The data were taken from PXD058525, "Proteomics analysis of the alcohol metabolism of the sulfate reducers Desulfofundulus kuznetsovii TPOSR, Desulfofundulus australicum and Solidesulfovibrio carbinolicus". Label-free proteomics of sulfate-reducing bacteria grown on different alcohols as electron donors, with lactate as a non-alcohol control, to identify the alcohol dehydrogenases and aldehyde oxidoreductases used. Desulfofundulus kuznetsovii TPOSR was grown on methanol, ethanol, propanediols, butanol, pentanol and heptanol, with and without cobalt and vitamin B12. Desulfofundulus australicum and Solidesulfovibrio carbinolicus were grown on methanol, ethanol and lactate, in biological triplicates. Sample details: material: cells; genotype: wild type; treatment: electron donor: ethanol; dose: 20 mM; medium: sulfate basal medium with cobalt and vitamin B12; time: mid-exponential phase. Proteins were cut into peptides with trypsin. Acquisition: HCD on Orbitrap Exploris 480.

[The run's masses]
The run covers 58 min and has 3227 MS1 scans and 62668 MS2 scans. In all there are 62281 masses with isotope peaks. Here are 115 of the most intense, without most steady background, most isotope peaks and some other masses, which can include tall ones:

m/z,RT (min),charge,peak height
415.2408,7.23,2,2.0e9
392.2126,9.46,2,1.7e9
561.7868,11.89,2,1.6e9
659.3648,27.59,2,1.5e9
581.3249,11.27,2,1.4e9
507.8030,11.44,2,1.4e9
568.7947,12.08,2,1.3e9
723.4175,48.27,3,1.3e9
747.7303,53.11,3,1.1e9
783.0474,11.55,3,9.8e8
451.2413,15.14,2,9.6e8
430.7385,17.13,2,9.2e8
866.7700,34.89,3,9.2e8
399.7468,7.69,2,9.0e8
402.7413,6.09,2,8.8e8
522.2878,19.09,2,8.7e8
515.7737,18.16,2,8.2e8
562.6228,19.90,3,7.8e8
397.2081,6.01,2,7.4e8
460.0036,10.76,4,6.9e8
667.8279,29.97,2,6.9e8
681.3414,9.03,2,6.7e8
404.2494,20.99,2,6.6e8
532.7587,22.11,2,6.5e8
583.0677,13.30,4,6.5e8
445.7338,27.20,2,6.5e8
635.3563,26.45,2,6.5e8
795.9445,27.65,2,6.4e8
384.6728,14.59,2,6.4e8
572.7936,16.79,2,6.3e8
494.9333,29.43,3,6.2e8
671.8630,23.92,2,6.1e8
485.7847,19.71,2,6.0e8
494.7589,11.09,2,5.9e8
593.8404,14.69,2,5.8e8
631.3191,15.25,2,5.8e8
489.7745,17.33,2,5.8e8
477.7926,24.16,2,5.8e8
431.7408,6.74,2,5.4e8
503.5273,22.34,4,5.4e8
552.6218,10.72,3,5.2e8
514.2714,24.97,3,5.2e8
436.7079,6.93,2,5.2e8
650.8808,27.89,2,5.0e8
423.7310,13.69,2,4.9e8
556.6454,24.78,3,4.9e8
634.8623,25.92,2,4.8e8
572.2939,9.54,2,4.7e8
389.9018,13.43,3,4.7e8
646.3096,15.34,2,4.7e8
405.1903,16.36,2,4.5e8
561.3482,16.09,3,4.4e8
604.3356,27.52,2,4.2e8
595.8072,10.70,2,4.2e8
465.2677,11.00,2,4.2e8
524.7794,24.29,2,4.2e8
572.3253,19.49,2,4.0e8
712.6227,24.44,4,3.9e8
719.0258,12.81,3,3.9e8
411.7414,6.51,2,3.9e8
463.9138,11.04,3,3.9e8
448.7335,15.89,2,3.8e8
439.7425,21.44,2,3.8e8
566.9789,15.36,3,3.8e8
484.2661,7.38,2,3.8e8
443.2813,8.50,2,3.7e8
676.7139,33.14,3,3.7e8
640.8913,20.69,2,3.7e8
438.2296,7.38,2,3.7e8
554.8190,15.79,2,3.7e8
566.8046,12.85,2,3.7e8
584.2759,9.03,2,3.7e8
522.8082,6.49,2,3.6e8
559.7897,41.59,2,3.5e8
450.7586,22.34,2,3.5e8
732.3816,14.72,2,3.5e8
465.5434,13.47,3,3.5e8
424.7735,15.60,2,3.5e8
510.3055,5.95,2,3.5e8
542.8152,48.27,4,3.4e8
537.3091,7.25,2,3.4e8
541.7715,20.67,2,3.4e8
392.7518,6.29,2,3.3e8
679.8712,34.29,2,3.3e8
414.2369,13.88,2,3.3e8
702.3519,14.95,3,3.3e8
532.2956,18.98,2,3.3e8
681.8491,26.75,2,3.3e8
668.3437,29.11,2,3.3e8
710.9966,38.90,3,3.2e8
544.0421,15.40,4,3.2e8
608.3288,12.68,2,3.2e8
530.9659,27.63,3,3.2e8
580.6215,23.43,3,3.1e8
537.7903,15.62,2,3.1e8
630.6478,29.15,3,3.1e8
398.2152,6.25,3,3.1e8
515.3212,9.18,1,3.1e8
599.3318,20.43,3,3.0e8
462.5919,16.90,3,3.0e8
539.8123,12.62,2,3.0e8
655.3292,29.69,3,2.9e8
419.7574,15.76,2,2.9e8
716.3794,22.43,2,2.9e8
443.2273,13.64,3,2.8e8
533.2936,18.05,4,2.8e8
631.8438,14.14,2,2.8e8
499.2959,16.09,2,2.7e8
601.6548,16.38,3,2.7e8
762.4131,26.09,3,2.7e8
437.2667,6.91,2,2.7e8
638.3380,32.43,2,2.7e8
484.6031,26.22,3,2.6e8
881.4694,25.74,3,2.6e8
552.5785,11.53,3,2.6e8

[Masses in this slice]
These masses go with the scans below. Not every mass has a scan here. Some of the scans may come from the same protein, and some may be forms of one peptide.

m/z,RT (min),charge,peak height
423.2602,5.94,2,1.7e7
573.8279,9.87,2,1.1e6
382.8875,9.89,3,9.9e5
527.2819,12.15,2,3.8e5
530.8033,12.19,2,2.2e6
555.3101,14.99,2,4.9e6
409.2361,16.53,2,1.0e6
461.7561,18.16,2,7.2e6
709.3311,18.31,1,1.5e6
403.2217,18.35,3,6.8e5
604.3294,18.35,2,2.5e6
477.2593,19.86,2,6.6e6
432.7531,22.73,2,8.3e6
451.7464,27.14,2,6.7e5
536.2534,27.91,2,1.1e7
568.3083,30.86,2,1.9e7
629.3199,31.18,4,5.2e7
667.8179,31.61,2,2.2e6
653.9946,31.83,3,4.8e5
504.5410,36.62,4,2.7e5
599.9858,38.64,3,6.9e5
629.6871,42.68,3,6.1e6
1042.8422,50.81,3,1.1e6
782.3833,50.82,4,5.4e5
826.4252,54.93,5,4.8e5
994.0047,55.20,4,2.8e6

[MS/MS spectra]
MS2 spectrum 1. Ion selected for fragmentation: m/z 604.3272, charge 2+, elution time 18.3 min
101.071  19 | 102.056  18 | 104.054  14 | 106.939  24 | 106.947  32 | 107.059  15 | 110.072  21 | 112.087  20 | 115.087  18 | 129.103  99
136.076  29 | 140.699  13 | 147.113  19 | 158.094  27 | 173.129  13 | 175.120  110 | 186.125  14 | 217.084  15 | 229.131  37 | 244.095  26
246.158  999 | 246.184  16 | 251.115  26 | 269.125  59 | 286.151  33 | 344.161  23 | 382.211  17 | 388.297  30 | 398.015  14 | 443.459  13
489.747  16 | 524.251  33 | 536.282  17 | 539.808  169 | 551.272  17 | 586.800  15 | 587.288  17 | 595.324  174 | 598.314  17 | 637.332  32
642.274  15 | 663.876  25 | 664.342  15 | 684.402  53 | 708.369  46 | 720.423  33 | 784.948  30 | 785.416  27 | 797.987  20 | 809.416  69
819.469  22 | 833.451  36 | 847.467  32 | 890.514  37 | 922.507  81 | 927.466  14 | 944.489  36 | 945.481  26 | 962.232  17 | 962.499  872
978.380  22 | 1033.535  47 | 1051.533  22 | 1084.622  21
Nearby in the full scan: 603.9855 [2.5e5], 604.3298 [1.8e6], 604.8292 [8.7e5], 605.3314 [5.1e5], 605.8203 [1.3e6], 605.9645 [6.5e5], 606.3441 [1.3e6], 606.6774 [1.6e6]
Best hit: ERLTALYDAR (very strong)
Source protein: Phenylalanine--tRNA ligase alpha subunit (pheS, A0A4P6HMY0, Solidesulfovibrio carbinolicus)
Marked peaks:
ion	m/z
y2	246.158
b8	962.499
p-18^2+	595.324
y9^2+	539.808
y1	175.120
y8	922.507
y7	809.416
b2-17	269.125
b6	684.402
b9	1033.535
y6	708.369
y2-17	229.131
b8-18	944.489
b2	286.151
y4	524.251
y5	637.332
b7	847.467
imm. Y	136.076
y1-17	158.094
b8-17	945.481
y3-17	344.161
imm. R-17	112.087
a1	102.056
b3-17	382.211

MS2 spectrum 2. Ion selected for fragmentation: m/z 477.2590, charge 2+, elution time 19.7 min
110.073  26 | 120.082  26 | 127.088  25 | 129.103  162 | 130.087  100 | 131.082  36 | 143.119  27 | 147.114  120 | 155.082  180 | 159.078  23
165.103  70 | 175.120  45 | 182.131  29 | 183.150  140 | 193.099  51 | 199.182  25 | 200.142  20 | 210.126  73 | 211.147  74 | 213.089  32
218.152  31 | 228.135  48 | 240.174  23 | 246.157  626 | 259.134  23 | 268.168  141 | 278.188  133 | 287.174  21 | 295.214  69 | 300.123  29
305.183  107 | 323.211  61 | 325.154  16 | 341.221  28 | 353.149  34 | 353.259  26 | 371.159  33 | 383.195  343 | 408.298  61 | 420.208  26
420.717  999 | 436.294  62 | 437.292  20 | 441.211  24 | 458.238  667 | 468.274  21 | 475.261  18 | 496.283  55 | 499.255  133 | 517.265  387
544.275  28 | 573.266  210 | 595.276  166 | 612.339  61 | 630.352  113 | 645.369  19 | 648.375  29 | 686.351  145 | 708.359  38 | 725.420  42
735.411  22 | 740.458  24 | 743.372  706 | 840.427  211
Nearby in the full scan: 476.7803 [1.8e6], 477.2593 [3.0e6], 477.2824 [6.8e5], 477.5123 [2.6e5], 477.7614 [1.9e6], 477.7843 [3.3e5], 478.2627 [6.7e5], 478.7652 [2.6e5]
Best hit: LPGLDPDAR (very strong)
Source protein: Phenylalanine--tRNA ligase alpha subunit (pheS, A0A4P6HMY0, Solidesulfovibrio carbinolicus)
Marked peaks:
ion	m/z
y8^2+	420.717
y7	743.372
y4	458.238
y2	246.157
PGLD internal	383.195
y8	840.427
y5	573.266
PG internal	155.082
PGLDPD internal	595.276
y6	686.351
b3	268.168
a2	183.150
b2	211.147
b5	496.283
y1	175.120
b7	708.359
DP internal	213.089
PG-28 internal	127.088
y4-17	441.211
a3	240.174

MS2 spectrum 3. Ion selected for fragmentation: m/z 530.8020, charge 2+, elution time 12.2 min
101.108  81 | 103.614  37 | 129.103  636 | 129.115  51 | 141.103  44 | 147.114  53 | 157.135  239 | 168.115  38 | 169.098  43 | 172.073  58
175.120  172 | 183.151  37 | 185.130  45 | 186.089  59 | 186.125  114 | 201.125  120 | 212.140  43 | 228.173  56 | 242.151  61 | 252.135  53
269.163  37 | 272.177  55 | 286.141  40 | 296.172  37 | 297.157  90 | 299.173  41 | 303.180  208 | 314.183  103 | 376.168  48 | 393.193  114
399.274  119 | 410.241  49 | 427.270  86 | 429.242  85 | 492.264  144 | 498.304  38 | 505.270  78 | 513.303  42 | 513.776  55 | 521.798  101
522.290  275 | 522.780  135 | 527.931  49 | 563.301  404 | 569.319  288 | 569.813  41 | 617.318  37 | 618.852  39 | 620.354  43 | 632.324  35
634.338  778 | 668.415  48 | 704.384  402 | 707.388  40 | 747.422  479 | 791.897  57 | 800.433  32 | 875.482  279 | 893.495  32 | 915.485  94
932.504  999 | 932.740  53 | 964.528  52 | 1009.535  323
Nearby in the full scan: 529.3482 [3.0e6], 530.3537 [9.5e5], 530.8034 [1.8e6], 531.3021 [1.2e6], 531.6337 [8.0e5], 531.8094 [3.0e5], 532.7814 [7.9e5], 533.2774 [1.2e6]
Best hit: KGQLAAVMSR (very strong)
Source protein: Phenylalanine--tRNA ligase alpha subunit (pheS, A0A4P6HMY0, Solidesulfovibrio carbinolicus)
Marked peaks:
ion	m/z
y9	932.504
y6	634.338
y7	747.422
y5	563.301
y8	875.482
p-17^2+	522.290
LA-28 internal	157.135
y1	175.120
y4	492.264
a4	399.274
b2	186.125
y3	393.193
b3	314.183
p-18^2+	521.798
y9-17	915.485
b3-17	297.157
b4	427.270
y8-18^2+	429.242
a1	101.108
QL internal	242.151
GQ internal	186.089
imm. R	129.115
b4-17	410.241
y3-17	376.168
b7	668.415
LA internal	185.130
b2-17	169.098
GQL internal	299.173
b2-18	168.115
b5	498.304
y6-17	617.318
b3-18	296.172

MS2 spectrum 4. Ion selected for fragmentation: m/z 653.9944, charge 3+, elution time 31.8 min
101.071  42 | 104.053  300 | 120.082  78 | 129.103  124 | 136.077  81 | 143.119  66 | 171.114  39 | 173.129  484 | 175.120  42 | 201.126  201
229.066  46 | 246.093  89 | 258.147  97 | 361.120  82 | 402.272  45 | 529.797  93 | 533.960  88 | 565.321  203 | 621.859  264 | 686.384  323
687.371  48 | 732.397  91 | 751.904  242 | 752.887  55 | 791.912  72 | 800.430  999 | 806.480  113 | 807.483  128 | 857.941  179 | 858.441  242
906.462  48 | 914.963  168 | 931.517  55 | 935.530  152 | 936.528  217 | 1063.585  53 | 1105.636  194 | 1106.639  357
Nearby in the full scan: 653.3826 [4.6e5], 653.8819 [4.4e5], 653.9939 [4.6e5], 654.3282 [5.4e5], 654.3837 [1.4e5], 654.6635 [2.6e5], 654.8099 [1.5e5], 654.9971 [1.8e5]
Best hit: MNDPMEIAFQLNGRPAR (very strong)
Source protein: Ferredoxin (C3Y92_15905, A0A4P6HN20, Solidesulfovibrio carbinolicus)
Marked peaks:
ion	m/z
y14^2+	800.430
y12^2+	686.384
imm. M	104.053
y11^2+	621.859
y15^2+ M+1	858.441
y13^2+	751.904
y10^2+	565.321
y15^2+	857.941
y16^2+	914.963
y9^2+	529.797
b2	246.093
y14^3+	533.960
b3	361.120
imm. F	120.082
y14-17^2+	791.912
b2-17	229.066
y1	175.120
imm. Q	101.071

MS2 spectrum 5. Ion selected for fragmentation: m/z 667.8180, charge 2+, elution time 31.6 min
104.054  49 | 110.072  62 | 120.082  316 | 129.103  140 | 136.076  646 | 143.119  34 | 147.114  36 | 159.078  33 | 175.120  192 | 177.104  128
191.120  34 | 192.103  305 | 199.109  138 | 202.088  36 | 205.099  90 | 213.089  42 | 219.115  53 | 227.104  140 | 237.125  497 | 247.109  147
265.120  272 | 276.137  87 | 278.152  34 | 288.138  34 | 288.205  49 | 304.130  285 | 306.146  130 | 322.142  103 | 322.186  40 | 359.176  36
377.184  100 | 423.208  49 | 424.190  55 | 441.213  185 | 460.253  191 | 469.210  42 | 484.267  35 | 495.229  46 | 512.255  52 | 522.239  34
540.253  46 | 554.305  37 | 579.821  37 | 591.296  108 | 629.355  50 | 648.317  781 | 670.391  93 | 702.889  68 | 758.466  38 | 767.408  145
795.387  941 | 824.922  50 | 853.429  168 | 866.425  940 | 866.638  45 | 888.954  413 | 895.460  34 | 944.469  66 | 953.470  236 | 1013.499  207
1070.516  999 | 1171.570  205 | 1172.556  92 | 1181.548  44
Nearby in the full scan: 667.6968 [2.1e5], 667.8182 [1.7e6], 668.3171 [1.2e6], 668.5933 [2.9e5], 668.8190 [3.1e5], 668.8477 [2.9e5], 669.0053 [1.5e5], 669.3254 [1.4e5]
Best hit: YTGFAFGMGVER (very strong)
Source protein: Phenylalanine--tRNA ligase alpha subunit (pheS, A0A4P6HMY0, Solidesulfovibrio carbinolicus)
Marked peaks:
ion	m/z
y10	1070.516
y7	795.387
y8	866.425
y6	648.317
imm. Y	136.076
a2	237.125
imm. F	120.082
b3-18	304.130
b2	265.120
y9	1013.499
y11	1171.570
y1	175.120
y4	460.253
a4	441.213
b2-18	247.109
TGF internal	306.146
GF-28 internal	177.104
y5	591.296
b3	322.142
TGFA internal	377.184
GF internal	205.099
GFA internal	276.137
FA internal	219.115
a5	512.255
GFAF internal	423.208
imm. M	104.054
b5	540.253
b4	469.210
FA-28 internal	191.120
b5-18	522.239
MGV internal	288.138
TG internal	159.078

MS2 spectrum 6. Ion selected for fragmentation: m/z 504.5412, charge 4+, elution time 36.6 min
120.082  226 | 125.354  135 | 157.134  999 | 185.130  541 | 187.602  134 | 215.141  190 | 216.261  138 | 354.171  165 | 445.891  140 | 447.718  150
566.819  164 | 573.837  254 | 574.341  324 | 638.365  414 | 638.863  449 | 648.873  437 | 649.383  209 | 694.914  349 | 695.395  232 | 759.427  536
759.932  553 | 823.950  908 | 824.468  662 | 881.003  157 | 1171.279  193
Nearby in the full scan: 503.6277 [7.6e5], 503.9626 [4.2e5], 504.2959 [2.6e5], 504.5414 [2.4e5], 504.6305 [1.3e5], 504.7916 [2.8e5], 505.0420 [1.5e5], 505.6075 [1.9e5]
Best hit: ALALEELEAARVEFLGRK (strong)
Source protein: Phenylalanine--tRNA ligase alpha subunit (pheS, A0A4P6HMY0, Solidesulfovibrio carbinolicus)
Marked peaks:
ion	m/z
a2	157.134
y14^2+	823.950
y13^2+ M+1	759.932
b2	185.130
y13^2+	759.427
y11^2+ M+1	638.863
y11^2+	638.365
y12^2+	694.914
y10^2+ M+1	574.341
y10^2+	573.837
imm. F	120.082

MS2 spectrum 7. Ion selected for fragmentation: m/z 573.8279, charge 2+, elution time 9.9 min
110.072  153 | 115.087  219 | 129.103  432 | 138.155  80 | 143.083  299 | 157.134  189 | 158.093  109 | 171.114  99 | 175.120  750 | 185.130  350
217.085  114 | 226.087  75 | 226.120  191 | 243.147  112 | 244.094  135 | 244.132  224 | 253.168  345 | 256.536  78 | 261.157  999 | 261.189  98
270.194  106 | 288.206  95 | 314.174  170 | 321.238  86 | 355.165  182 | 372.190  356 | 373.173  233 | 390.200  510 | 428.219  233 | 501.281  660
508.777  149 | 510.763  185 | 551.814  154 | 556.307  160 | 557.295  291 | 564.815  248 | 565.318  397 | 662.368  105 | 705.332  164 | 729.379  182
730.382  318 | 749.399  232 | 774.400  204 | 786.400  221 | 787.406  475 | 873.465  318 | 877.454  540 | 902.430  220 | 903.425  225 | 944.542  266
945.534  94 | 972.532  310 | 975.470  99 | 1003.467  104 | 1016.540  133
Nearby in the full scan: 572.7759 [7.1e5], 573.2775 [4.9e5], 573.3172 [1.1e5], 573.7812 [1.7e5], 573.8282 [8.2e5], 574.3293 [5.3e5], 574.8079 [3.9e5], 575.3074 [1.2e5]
Best hit: LRQSGMTVVR (strong)
Source protein: Dinitrogenase iron-molybdenum cofactor biosynthesis protein (C3Y92_01005, A0A4P6HFG0, Solidesulfovibrio carbinolicus)
Marked peaks:
ion	m/z
y1	175.120
y8	877.454
p-17^2+	565.318
b2-17	253.168
b8	873.465
b9	972.532
a9	944.542
y7	749.399
b7	774.400
y9-17	1016.540
y1-17	158.093
b2	270.194
y6	662.368

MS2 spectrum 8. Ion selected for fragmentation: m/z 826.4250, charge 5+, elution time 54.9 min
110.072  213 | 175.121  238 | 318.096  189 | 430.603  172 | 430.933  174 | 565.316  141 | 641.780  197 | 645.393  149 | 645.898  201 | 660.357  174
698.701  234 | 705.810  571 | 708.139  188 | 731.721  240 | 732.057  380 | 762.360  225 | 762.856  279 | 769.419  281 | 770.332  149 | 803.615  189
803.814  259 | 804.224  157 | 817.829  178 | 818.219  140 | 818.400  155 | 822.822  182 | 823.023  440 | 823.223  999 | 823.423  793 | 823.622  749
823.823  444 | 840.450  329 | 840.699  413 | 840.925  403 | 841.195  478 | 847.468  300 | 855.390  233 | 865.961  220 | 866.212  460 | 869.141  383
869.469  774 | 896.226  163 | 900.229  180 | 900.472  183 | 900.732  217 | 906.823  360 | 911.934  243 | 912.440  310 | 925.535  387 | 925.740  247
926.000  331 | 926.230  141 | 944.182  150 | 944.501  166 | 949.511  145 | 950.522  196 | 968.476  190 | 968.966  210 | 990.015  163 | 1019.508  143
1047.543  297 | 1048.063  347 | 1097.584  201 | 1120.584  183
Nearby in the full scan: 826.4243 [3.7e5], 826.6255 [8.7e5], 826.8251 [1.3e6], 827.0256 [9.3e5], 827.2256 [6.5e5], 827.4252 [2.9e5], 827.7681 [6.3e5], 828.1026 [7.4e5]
Best hit: DSDLTHTPMFHQIEGLLVDEGVSMADLRGTLTAFVRR (strong)
Source protein: Phenylalanine--tRNA ligase alpha subunit (pheS, A0A4P6HMY0, Solidesulfovibrio carbinolicus)
Marked peaks:
ion	m/z
p-17^5+ M+1	823.223
p-17^5+ M+2	823.423
y24^3+ M+1	869.469
p-17^5+ M+3	823.622
b12^2+	705.810
p-17^5+	823.023
y24^3+	869.141
y20^3+ M+1	732.057
y25^3+	906.823
b16^2+ M+1	912.440
y15^2+	847.468
y19^2+	1047.543
y21^3+	769.419
b13^2+ M+1	762.856
b16^2+	911.934
y20^3+	731.721
y1	175.121
y19^3+	698.701
b15^2+	855.390
b13^2+	762.360
imm. H	110.072
y11^2+ M+1	645.898
b11^2+	641.780
b17^2+	968.476
b3	318.096
p-18^5+	822.822
y11^3+ M+1	430.933
y18^3+	660.357
y11^3+	430.603
y18^2+	990.015
y11^2+	645.393
b7	770.332
y26^3+	949.511
y15^3+	565.316

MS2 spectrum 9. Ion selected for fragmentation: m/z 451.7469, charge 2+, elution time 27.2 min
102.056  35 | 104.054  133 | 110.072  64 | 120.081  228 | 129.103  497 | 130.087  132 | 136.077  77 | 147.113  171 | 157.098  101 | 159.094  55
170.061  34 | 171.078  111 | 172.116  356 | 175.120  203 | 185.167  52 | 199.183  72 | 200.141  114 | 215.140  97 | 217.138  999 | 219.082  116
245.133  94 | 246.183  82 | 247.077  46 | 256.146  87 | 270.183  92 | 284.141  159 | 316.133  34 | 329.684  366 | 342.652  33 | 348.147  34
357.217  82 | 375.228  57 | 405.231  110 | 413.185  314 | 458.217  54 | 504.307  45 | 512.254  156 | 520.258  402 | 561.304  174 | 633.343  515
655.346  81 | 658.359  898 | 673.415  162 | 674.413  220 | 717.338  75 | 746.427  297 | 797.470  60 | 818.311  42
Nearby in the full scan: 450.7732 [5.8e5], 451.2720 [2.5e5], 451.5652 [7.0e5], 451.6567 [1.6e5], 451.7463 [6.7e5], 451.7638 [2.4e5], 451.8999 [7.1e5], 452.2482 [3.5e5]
Best hit: MIPWEVK (very strong)
Source protein: DUF2442 domain-containing protein (C3Y92_05815, A0A4P6HIX0, Solidesulfovibrio carbinolicus)
Marked peaks:
ion	m/z
a2	217.138
y5	658.359
y1-18	129.103
y5^2+	329.684
PWE internal	413.185
y4	561.304
y1	147.113
PWEV internal	512.254
imm. M	104.054
y1-17	130.087
b2	245.133
y2	246.183
y3-18	357.217
y3	375.228
imm. W	159.094
imm. E	102.056

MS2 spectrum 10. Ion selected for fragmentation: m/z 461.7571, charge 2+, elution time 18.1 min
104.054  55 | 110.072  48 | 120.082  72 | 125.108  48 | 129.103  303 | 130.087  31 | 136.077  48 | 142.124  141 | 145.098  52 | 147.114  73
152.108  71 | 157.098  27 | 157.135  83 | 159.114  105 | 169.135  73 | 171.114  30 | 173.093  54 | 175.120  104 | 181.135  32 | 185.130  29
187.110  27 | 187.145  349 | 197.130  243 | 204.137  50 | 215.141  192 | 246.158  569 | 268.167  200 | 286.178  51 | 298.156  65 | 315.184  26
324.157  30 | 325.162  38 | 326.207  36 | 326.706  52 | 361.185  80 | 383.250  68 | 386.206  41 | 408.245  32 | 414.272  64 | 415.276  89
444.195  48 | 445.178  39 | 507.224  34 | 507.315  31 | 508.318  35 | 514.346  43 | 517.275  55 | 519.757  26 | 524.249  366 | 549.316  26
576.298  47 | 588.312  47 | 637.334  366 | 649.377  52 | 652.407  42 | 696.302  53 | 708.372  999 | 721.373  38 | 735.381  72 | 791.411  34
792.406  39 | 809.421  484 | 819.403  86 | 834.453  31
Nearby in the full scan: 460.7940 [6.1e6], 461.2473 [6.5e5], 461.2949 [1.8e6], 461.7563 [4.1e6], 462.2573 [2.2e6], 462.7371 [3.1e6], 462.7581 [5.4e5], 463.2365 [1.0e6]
Compared with scan 1, the neutral mass is about 285.14 Da lighter. Recurring here: that scan's y1, y2, y4, y5, y6 and y7.
Best hit: LTALYDAR (very strong)
Source protein: Phenylalanine--tRNA ligase alpha subunit (pheS, A0A4P6HMY0, Solidesulfovibrio carbinolicus)
Marked peaks:
ion	m/z
y6	708.372
y2	246.158
y7	809.421
y4	524.249
y5	637.334
a2	187.145
b2-18	197.130
b3-18	268.167
b2	215.141
y1	175.120
AL-28 internal	157.135
y3	361.185
TA internal	173.093
TA-28 internal	145.098
b3	286.178
imm. Y	136.077
y7-18	791.411
y4-17	507.224
AL internal	185.130

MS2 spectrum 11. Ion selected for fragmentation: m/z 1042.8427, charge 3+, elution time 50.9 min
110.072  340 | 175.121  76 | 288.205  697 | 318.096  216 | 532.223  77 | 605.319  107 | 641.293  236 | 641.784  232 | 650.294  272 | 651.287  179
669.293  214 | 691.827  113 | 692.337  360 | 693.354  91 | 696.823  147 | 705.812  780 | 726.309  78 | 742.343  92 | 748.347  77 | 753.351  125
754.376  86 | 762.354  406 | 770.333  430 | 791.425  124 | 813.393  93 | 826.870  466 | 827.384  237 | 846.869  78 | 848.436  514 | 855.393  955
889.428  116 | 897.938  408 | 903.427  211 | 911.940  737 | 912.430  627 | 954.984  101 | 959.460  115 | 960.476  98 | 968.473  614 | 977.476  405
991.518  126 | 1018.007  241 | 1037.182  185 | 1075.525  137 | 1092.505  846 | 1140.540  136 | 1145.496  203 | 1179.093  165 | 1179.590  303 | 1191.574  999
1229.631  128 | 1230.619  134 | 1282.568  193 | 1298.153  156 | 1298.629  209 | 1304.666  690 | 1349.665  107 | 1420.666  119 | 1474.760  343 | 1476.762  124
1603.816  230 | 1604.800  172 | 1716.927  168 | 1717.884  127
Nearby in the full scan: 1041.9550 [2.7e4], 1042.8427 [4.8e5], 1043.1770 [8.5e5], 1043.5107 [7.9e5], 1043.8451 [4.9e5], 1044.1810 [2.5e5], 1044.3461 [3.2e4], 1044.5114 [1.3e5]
Compared with scan 8, this peptide measures about 1001.58 Da lighter. The peaks in common include that scan's b7, b11^2+, b12^2+, b13^2+, b15^2+, b16^2+, b17^2+ and y1.
Best hit: DSDLTHTPMFHQIEGLLVDEGVSMADLR (very strong)
Source protein: Phenylalanine--tRNA ligase alpha subunit (pheS, A0A4P6HMY0, Solidesulfovibrio carbinolicus)
Marked peaks:
ion	m/z
y11	1191.574
b15^2+	855.393
y10	1092.505
b12^2+	705.812
b16^2+	911.940
y2	288.205
y12	1304.666
b17^2+	968.473
y8	848.436
b14^2+	826.870
b7	770.333
b13^2+	762.354
y9	977.476
y6	692.337
y14	1474.760
imm. H	110.072
y21^2+ M+1	1179.590
b18^2+	1018.007
a6	641.293
b11^2+	641.784
y15	1603.816
b3	318.096
b6	669.293
b16-17^2+	903.427
b10	1145.496
b11	1282.568
p-17^3+	1037.182
b6-18	651.287
y16	1716.927
y21^2+	1179.093
y23^2+	1298.153
b19^2+	1075.525
y22^2+	1229.631
y18^2+	991.518
b13-18^2+	753.351
y7	791.425
y9-18	959.460
y5	605.319
a7	742.343
PMFHQI internal	754.376
b15-17^2+	846.869
b5	532.223
y1	175.121

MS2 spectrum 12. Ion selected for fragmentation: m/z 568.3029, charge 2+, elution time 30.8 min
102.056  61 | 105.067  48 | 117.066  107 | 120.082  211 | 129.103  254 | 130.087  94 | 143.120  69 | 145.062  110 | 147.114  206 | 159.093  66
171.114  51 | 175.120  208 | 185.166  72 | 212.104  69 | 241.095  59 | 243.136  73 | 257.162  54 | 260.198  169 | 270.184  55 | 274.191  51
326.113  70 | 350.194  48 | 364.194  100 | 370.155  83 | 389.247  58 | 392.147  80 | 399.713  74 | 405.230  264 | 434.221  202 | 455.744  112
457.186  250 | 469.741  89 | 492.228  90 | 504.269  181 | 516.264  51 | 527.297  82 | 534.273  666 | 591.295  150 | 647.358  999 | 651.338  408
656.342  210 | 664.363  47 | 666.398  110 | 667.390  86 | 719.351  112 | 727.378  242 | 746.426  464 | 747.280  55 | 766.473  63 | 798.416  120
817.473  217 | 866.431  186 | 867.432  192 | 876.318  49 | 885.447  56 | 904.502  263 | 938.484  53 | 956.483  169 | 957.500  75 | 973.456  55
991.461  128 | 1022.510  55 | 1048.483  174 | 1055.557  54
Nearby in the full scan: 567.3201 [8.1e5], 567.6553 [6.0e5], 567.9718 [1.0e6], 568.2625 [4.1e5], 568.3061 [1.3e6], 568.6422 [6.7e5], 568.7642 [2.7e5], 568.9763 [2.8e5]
Best hit: LGVFQVMEGR (strong)
Source protein: ABC transporter ATP-binding protein (C3Y92_15975, A0A4P6HNJ8, Solidesulfovibrio carbinolicus)
Marked peaks:
ion	m/z
imm. F	120.082
y1	175.120
y7 M+1	867.432
y7	866.431
y5	591.295
y6	719.351
y4	492.228
b5-18	527.297
a2	143.120
imm. E	102.056
b3	270.184
y9	1022.510
b2	171.114
Looks chimeric with: AGNKGVEAASAVLEMVR/3 at m/z 567.97, with y2 274.191, y3 405.230, y4 534.273, y5 647.358, b7 656.342, b8 727.378, y6 746.426, b9 798.416, b10 885.447, y8 904.502, b11 956.483, b12 1055.557

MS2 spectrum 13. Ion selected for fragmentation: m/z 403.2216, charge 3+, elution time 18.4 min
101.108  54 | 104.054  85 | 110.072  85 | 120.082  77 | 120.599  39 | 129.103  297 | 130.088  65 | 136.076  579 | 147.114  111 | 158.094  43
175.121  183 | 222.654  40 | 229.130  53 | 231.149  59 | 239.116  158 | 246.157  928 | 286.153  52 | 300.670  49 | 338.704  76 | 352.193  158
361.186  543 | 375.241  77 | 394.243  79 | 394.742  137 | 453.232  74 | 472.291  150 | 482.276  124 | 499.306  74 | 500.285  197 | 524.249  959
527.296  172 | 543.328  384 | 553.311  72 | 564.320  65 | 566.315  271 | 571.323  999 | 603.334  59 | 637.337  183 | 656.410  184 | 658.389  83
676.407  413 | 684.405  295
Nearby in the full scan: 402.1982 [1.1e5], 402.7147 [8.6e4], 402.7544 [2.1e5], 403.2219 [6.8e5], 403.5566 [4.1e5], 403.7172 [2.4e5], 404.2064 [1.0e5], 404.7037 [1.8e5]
Same neutral mass as scan 1, in a different charge state and at about the same time. Shared peaks include that scan's b2, b6, y1, y2, y4 and y5.
Best hit: ERLTALYDAR (very strong)
Source protein: Phenylalanine--tRNA ligase alpha subunit (pheS, A0A4P6HMY0, Solidesulfovibrio carbinolicus)
Marked peaks:
ion	m/z
b5	571.323
y4	524.249
y2	246.157
imm. Y	136.076
y3	361.186
a5	543.328
b6	684.405
b4	500.285
a6	656.410
y1	175.121
y5	637.337
a4	472.291
b4-18	482.276
b5-18	553.311
y2-17	229.130
b2	286.153
y1-17	158.094

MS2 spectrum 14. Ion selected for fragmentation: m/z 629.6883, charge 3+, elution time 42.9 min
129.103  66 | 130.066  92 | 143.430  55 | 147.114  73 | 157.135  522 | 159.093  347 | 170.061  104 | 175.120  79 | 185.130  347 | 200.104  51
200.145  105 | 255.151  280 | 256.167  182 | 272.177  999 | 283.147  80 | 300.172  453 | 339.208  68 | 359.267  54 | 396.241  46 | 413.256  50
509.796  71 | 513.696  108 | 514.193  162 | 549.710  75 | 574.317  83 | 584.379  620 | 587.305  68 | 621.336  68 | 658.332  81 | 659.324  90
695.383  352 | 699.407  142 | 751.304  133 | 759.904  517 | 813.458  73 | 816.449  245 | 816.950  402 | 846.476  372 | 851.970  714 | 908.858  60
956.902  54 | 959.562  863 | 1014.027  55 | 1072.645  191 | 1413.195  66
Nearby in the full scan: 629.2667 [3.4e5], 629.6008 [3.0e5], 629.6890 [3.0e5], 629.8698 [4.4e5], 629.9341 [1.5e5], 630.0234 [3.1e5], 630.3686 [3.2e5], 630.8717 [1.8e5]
Relative to scan 6, this peptide measures about 128.09 Da lighter. The peaks in common include that scan's b2. Moved by the same mass, divided by the ion's charge: scan 6's y10^2+ to 509.796 (y9^2+ here), y11^2+ to 574.317 (y10^2+ here), y13^2+ to 695.383 (y12^2+ here), y14^2+ to 759.904 (y13^2+ here).
Best hit: ALALEELEAARVEFLGR (very strong)
Source protein: Phenylalanine--tRNA ligase alpha subunit (pheS, A0A4P6HMY0, Solidesulfovibrio carbinolicus)
Marked peaks:
ion	m/z
y15^2+	851.970
a2	157.135
y13^2+	759.904
y14^2+ M+1	816.950
y12^2+	695.383
b2	185.130
y14^2+	816.449
b3	256.167
y10^2+	574.317
y1	175.120
y9^2+	509.796
y5	621.336
Looks chimeric with: WLLFDPQLVK/2 at m/z 629.87, with y1 147.114, b2 300.172, y3 359.267, b3 413.256, y5 584.379, y6 699.407, y7 846.476, y8 959.562, y9 1072.645

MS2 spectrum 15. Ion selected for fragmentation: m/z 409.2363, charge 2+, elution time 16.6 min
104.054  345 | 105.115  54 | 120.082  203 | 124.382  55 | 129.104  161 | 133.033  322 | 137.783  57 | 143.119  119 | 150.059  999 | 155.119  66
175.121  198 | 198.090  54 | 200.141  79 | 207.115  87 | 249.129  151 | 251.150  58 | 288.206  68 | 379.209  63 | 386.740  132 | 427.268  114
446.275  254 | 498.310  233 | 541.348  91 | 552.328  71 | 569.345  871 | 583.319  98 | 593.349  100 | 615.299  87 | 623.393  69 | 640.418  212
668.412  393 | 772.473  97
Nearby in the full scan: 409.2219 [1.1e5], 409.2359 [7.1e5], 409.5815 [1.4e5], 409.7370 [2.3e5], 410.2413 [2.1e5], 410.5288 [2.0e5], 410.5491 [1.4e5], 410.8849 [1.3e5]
Relative to scan 3, this peptide measures about 243.13 Da lighter. The peaks in common include that scan's b4, b5 and b7. Shifted by that mass: that scan's y3 to 150.059 (y1 here), y4 to 249.129 (y2 here).
Best hit: KGQLAAVM (strong)
Source protein: Phenylalanine--tRNA ligase alpha subunit (pheS, A0A4P6HMY0, Solidesulfovibrio carbinolicus)
Marked peaks:
ion	m/z
y1	150.059
b6	569.345
b7	668.412
imm. M	104.054
b5	498.310
a7	640.418
y2	249.129
b4	427.268
a6	541.348

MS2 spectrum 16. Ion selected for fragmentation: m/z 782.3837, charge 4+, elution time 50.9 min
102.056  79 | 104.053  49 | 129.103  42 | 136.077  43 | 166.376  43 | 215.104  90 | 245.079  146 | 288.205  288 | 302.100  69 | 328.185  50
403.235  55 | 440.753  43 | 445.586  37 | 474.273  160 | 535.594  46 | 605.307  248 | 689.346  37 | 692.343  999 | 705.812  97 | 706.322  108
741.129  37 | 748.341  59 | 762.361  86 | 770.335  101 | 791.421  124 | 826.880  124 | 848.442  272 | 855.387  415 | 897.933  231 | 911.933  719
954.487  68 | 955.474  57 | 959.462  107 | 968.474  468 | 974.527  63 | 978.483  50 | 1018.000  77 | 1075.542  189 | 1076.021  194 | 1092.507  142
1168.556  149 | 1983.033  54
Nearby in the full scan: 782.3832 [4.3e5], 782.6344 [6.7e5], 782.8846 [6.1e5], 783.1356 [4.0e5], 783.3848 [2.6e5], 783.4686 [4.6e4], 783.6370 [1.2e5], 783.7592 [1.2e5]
The same neutral mass as scan 11, in a different charge state and at about the same time. The peaks in common include scan 11's b17^2+, b18^2+, y2, y5, y6, y7, y8 and y10.
Best hit: DSDLTHTPMFHQIEGLLVDEGVSMADLR (very strong)
Source protein: Phenylalanine--tRNA ligase alpha subunit (pheS, A0A4P6HMY0, Solidesulfovibrio carbinolicus)
Marked peaks:
ion	m/z
y6	692.343
b16^2+	911.933
b17^2+	968.474
b15^2+	855.387
y2	288.205
y8	848.442
y5	605.307
y4	474.273
b21^2+	1168.556
DE internal	245.079
y10	1092.507
b14^2+	826.880
y7	791.421
y9-18	959.462
b7	770.335
b12^2+	705.812
VD internal	215.104
b13^2+	762.361
imm. E	102.056
b18^2+	1018.000
DEG internal	302.100
y3	403.235
imm. M	104.053

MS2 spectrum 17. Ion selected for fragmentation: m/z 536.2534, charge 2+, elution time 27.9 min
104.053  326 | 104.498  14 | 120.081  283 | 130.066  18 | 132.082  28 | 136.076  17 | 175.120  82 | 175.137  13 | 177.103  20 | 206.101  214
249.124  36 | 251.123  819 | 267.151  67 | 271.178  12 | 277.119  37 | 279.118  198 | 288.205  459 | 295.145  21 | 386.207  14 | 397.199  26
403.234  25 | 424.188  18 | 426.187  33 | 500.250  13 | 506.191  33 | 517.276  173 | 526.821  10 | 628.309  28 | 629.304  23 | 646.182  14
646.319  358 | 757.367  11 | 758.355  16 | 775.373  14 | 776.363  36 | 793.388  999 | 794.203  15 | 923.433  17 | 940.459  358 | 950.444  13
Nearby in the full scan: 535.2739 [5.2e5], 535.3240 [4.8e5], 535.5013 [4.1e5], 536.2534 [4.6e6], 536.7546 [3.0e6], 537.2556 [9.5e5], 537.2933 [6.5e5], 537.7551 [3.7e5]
Best hit: MFFENDIR (very strong)
Source protein: Phenylalanine--tRNA ligase alpha subunit (pheS, A0A4P6HMY0, Solidesulfovibrio carbinolicus)
Marked peaks:
ion	m/z
y6	793.388
a2	251.123
y2	288.205
y7	940.459
y5	646.319
imm. M	104.053
imm. F	120.081
b2	279.118
y4	517.276
y1	175.120
FF-28 internal	267.151
FE internal	277.119
y6-17	776.363
FE-28 internal	249.124
b3	426.187
FEND internal	506.191
y5-18	628.309
y6^2+	397.199
y3	403.234
FF internal	295.145
FFE internal	424.188
y7-17	923.433
y6-18	775.373
y3-17	386.207
y4-17	500.250
y2-17	271.178

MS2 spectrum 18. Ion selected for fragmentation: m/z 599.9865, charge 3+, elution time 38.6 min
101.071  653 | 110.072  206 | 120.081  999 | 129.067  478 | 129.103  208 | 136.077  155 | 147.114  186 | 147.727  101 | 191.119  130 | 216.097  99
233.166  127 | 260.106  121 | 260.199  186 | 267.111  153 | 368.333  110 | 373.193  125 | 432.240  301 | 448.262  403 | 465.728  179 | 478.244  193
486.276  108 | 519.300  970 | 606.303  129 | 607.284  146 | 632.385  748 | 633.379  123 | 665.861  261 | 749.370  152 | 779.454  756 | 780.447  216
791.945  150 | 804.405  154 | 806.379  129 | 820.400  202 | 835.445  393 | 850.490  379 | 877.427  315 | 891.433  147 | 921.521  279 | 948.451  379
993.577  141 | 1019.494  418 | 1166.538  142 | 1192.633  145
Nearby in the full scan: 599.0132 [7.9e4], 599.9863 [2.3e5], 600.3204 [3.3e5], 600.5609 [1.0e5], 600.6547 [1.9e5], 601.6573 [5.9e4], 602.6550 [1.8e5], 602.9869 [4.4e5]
Best hit: GASGPVHEAAAAFLAGMLK (very strong)
Source protein: Dinitrogenase iron-molybdenum cofactor biosynthesis protein (C3Y92_01005, A0A4P6HFG0, Solidesulfovibrio carbinolicus)
Marked peaks:
ion	m/z
imm. F	120.081
y5	519.300
y7	779.454
y6	632.385
a2	101.071
b2	129.067
b12	1019.494
y4	448.262
y17^2+	835.445
y8	850.490
b11	948.451
b10	877.427
y9	921.521
y1-18	129.103
imm. H	110.072
y1	147.114
y2	260.199
b11-18^2+	465.728
HE internal	267.111
y12	1192.633
b9	806.379
b7	606.303
LAGM internal	373.193
AGM internal	260.106
b3	216.097

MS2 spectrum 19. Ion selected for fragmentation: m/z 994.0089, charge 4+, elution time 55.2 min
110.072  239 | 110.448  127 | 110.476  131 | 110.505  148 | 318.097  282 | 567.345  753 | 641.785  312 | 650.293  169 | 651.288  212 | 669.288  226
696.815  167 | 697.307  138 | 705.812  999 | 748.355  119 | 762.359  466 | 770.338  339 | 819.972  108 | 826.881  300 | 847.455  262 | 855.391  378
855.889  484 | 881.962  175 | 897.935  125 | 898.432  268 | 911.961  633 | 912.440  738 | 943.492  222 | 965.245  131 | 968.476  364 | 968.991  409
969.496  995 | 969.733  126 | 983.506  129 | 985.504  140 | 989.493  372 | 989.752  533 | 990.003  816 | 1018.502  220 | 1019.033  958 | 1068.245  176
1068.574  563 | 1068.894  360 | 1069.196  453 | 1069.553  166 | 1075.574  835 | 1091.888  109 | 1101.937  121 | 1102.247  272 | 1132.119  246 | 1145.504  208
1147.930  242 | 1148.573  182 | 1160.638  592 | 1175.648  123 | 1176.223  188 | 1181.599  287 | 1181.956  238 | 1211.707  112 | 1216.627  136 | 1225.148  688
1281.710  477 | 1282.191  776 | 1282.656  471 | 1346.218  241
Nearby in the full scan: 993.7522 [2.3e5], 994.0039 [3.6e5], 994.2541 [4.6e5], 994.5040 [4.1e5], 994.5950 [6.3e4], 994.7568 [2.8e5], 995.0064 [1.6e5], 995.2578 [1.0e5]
Best hit: DSDLTHTPMFHQIEGLLVDEGVSMADLRGTLTAFVR at M+1 (strong)
Source protein: Phenylalanine--tRNA ligase alpha subunit (pheS, A0A4P6HMY0, Solidesulfovibrio carbinolicus)
Marked peaks:
ion	m/z
b12^2+	705.812
y18^2+	969.496
y19^2+	1019.033
y20^2+	1075.574
p-17^4+ M+2	990.003
y10^2+	567.345
y23^2+	1225.148
y22^2+	1160.638
y29^3+ M+1	1068.574
p-17^4+ M+1	989.752
b15^2+ M+1	855.889
y24^2+	1281.710
b13^2+	762.359
b15^2+	855.391
p-17^4+	989.493
b17^2+	968.476
b7	770.338
b11^2+	641.785
b14^2+	826.881
b3	318.097
y16^2+	847.455
y21^2+	1132.119
imm. H	110.072
b6	669.288
b6-18	651.288
b10	1145.504
y29^3+	1068.245
b12-18^2+	696.815
b12-17^2+	697.307
y23-17^2+	1216.627

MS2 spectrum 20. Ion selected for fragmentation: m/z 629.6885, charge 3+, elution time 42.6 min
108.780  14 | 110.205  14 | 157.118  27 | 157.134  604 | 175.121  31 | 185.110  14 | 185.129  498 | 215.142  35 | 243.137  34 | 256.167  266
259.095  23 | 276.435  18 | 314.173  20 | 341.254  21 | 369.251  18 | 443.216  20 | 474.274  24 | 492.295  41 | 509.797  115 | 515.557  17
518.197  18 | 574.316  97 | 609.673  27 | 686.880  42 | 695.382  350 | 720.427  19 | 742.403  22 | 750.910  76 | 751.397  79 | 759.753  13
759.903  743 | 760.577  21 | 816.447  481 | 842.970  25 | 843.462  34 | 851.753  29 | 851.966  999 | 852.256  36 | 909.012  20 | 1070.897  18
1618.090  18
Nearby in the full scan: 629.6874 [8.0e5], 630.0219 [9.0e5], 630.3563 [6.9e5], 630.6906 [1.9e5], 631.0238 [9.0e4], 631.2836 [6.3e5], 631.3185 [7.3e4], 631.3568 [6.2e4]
The same precursor as scan 14 and at about the same time. The peaks in common include scan 14's b3, y1, y9^2+, y10^2+, y12^2+, y13^2+, y14^2+ and y15^2+.
Best hit: ALALEELEAARVEFLGR (very strong)
Source protein: Phenylalanine--tRNA ligase alpha subunit (pheS, A0A4P6HMY0, Solidesulfovibrio carbinolicus)
Marked peaks:
ion	m/z
y15^2+	851.966
y13^2+	759.903
a2	157.134
b2	185.129
y14^2+	816.447
y12^2+	695.382
b3	256.167
y9^2+	509.797
y10^2+	574.316
y13-17^2+	751.397
y4	492.295
LE-28 internal	215.142
LE internal	243.137
y1	175.121
y8^2+	474.274
EE internal	259.095
a4	341.254
ALE internal	314.173
ALEE internal	443.216
b4	369.251

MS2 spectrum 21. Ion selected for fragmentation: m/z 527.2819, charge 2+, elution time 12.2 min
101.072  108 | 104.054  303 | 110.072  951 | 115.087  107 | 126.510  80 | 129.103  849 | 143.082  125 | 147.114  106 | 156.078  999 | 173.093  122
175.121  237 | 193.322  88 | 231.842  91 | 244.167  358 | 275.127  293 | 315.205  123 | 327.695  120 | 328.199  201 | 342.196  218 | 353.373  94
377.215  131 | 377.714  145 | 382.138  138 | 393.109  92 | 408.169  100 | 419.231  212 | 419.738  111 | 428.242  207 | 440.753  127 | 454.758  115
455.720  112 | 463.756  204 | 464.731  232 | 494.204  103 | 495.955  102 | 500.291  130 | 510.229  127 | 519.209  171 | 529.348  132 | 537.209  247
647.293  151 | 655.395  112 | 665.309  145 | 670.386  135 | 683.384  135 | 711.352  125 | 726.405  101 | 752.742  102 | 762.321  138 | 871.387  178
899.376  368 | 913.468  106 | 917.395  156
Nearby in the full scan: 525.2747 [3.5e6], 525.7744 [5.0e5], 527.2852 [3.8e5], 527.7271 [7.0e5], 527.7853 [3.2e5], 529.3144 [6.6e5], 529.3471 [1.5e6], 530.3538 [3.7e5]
Best hit: not identified

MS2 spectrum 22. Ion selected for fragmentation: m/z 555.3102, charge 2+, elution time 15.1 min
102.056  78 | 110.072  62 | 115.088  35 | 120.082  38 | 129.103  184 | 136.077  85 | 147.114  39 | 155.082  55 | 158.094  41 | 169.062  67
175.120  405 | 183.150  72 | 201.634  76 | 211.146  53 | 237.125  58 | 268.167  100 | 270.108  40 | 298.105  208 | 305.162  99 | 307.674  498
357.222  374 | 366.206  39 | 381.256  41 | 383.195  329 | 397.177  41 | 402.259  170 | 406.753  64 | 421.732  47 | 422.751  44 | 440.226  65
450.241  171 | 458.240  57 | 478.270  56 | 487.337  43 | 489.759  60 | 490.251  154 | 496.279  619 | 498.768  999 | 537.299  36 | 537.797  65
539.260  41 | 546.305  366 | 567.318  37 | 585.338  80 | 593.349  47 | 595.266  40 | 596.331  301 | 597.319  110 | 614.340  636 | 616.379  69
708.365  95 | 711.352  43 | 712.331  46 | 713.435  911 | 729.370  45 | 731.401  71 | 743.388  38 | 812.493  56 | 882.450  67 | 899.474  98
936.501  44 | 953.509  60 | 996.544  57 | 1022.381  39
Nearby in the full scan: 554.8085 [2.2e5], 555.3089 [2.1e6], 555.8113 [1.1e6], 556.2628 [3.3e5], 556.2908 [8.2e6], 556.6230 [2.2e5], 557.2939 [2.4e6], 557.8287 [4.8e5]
Compared with scan 2, the neutral mass is about 156.10 Da heavier. Recurring here: scan 2's b2, b3, b5, b7 and y1. Moved by the same mass, divided by the ion's charge: that scan's y2 to 402.259 (y3 here), y4 to 614.340 (y5 here), y5 to 729.370 (y6 here), y7 to 899.474 (y8 here), y8^2+ to 498.768 (y9^2+ here).
Best hit: LPGLDPDARR (very strong)
Source protein: Phenylalanine--tRNA ligase alpha subunit (pheS, A0A4P6HMY0, Solidesulfovibrio carbinolicus)
Marked peaks:
ion	m/z
y9^2+	498.768
y5	614.340
b5	496.279
y5^2+	307.674
y1	175.120
p-18^2+	546.305
PGLD internal	383.195
y5-18	596.331
y8^2+	450.241
y3	402.259
y9-17^2+	490.251
y5-17	597.319
b3	268.167
y8	899.474
b7	708.365
a2	183.150
y8-17	882.450
PDAR internal	440.226
y9-18^2+	489.759
b5-18	478.270
PG internal	155.082
b2	211.146
y7^2+	421.732
y6	729.370
y6-18	711.352
b4	381.256
y1-17	158.094

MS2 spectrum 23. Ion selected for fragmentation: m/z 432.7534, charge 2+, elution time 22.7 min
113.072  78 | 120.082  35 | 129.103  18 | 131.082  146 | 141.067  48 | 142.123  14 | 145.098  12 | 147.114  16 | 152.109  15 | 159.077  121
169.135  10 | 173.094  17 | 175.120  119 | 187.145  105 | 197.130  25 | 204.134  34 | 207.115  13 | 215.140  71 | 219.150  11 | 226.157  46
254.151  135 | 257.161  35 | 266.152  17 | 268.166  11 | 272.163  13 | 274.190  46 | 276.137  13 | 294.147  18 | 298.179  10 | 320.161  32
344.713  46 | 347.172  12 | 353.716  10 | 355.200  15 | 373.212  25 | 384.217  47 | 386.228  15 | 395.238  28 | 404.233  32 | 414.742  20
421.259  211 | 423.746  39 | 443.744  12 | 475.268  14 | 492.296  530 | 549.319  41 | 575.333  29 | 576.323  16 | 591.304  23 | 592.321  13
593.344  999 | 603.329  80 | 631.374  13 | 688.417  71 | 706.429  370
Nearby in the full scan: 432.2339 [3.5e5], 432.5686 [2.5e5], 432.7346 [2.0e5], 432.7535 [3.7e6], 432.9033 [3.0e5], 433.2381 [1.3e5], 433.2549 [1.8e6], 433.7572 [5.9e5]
Best hit: GTLTAFVR (very strong)
Source protein: Phenylalanine--tRNA ligase alpha subunit (pheS, A0A4P6HMY0, Solidesulfovibrio carbinolicus)
Marked peaks:
ion	m/z
y5	593.344
y4	492.296
y6	706.429
y3	421.259
a2	131.082
b3-18	254.151
b2	159.077
y1	175.120
TL-28 internal	187.145
y6-18	688.417
TL internal	215.140
b2-18	141.067
y6-18^2+	344.713
y2	274.190
p-18^2+	423.746
y2-17	257.161
imm. F	120.082
y3-17	404.233
TAF internal	320.161
y5-18	575.333
y7-18^2+	395.238
b4	373.212
TL-18 internal	197.130
TA internal	173.094
y5-17	576.323
b4-18	355.200
y4-17	475.268
b3	272.163
TA-28 internal	145.098
y6^2+	353.716

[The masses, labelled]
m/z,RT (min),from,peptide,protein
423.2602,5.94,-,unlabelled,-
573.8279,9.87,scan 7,LRQSGMTVVR,Dinitrogenase iron-molybdenum cofactor biosynthesis protein (A0A4P6HFG0)
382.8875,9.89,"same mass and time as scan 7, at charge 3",LRQSGMTVVR,Dinitrogenase iron-molybdenum cofactor biosynthesis protein (A0A4P6HFG0)
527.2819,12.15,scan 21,unlabelled,-
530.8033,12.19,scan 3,KGQLAAVMSR,pheS
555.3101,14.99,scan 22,LPGLDPDARR,pheS
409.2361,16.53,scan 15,KGQLAAVM,pheS
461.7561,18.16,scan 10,LTALYDAR,pheS
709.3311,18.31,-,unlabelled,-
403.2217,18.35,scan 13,ERLTALYDAR,pheS
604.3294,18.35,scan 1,ERLTALYDAR,pheS
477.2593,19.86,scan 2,LPGLDPDAR,pheS
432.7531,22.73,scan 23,GTLTAFVR,pheS
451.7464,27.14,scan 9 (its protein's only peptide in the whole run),MIPWEVK,DUF2442 domain-containing protein (A0A4P6HIX0) (rests on one peptide)
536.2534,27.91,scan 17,MFFENDIR,pheS
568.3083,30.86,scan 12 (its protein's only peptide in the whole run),LGVFQVMEGR,ABC transporter ATP-binding protein (A0A4P6HNJ8) (rests on one peptide)
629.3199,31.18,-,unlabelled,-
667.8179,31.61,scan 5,YTGFAFGMGVER,pheS
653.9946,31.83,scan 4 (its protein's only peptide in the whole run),MNDPMEIAFQLNGRPAR,Ferredoxin (A0A4P6HN20) (rests on one peptide)
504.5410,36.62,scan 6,ALALEELEAARVEFLGRK,pheS
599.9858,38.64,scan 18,GASGPVHEAAAAFLAGMLK,Dinitrogenase iron-molybdenum cofactor biosynthesis protein (A0A4P6HFG0)
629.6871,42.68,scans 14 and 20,ALALEELEAARVEFLGR,pheS
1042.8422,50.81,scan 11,DSDLTHTPMFHQIEGLLVDEGVSMADLR,pheS
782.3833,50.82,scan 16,DSDLTHTPMFHQIEGLLVDEGVSMADLR,pheS
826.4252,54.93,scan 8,DSDLTHTPMFHQIEGLLVDEGVSMADLRGTLTAFVRR,pheS
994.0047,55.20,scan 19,DSDLTHTPMFHQIEGLLVDEGVSMADLRGTLTAFVR at M+1,pheS

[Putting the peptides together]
- Scans 1, 2, 3, 5, 6, 8, 10, 11, 13, 14, 15, 16, 17, 19, 20, 22 and 23: 14 peptides of Phenylalanine--tRNA ligase alpha subunit (pheS, A0A4P6HMY0, Solidesulfovibrio carbinolicus). These scans cover residues 24-60, 71-80, 201-237, 311-322 and 335-342 of its 347 residues.
- Scans 7 and 18: 2 peptides of Dinitrogenase iron-molybdenum cofactor biosynthesis protein (C3Y92_01005, A0A4P6HFG0, Solidesulfovibrio carbinolicus). These scans cover residues 77-105 of its 120 residues.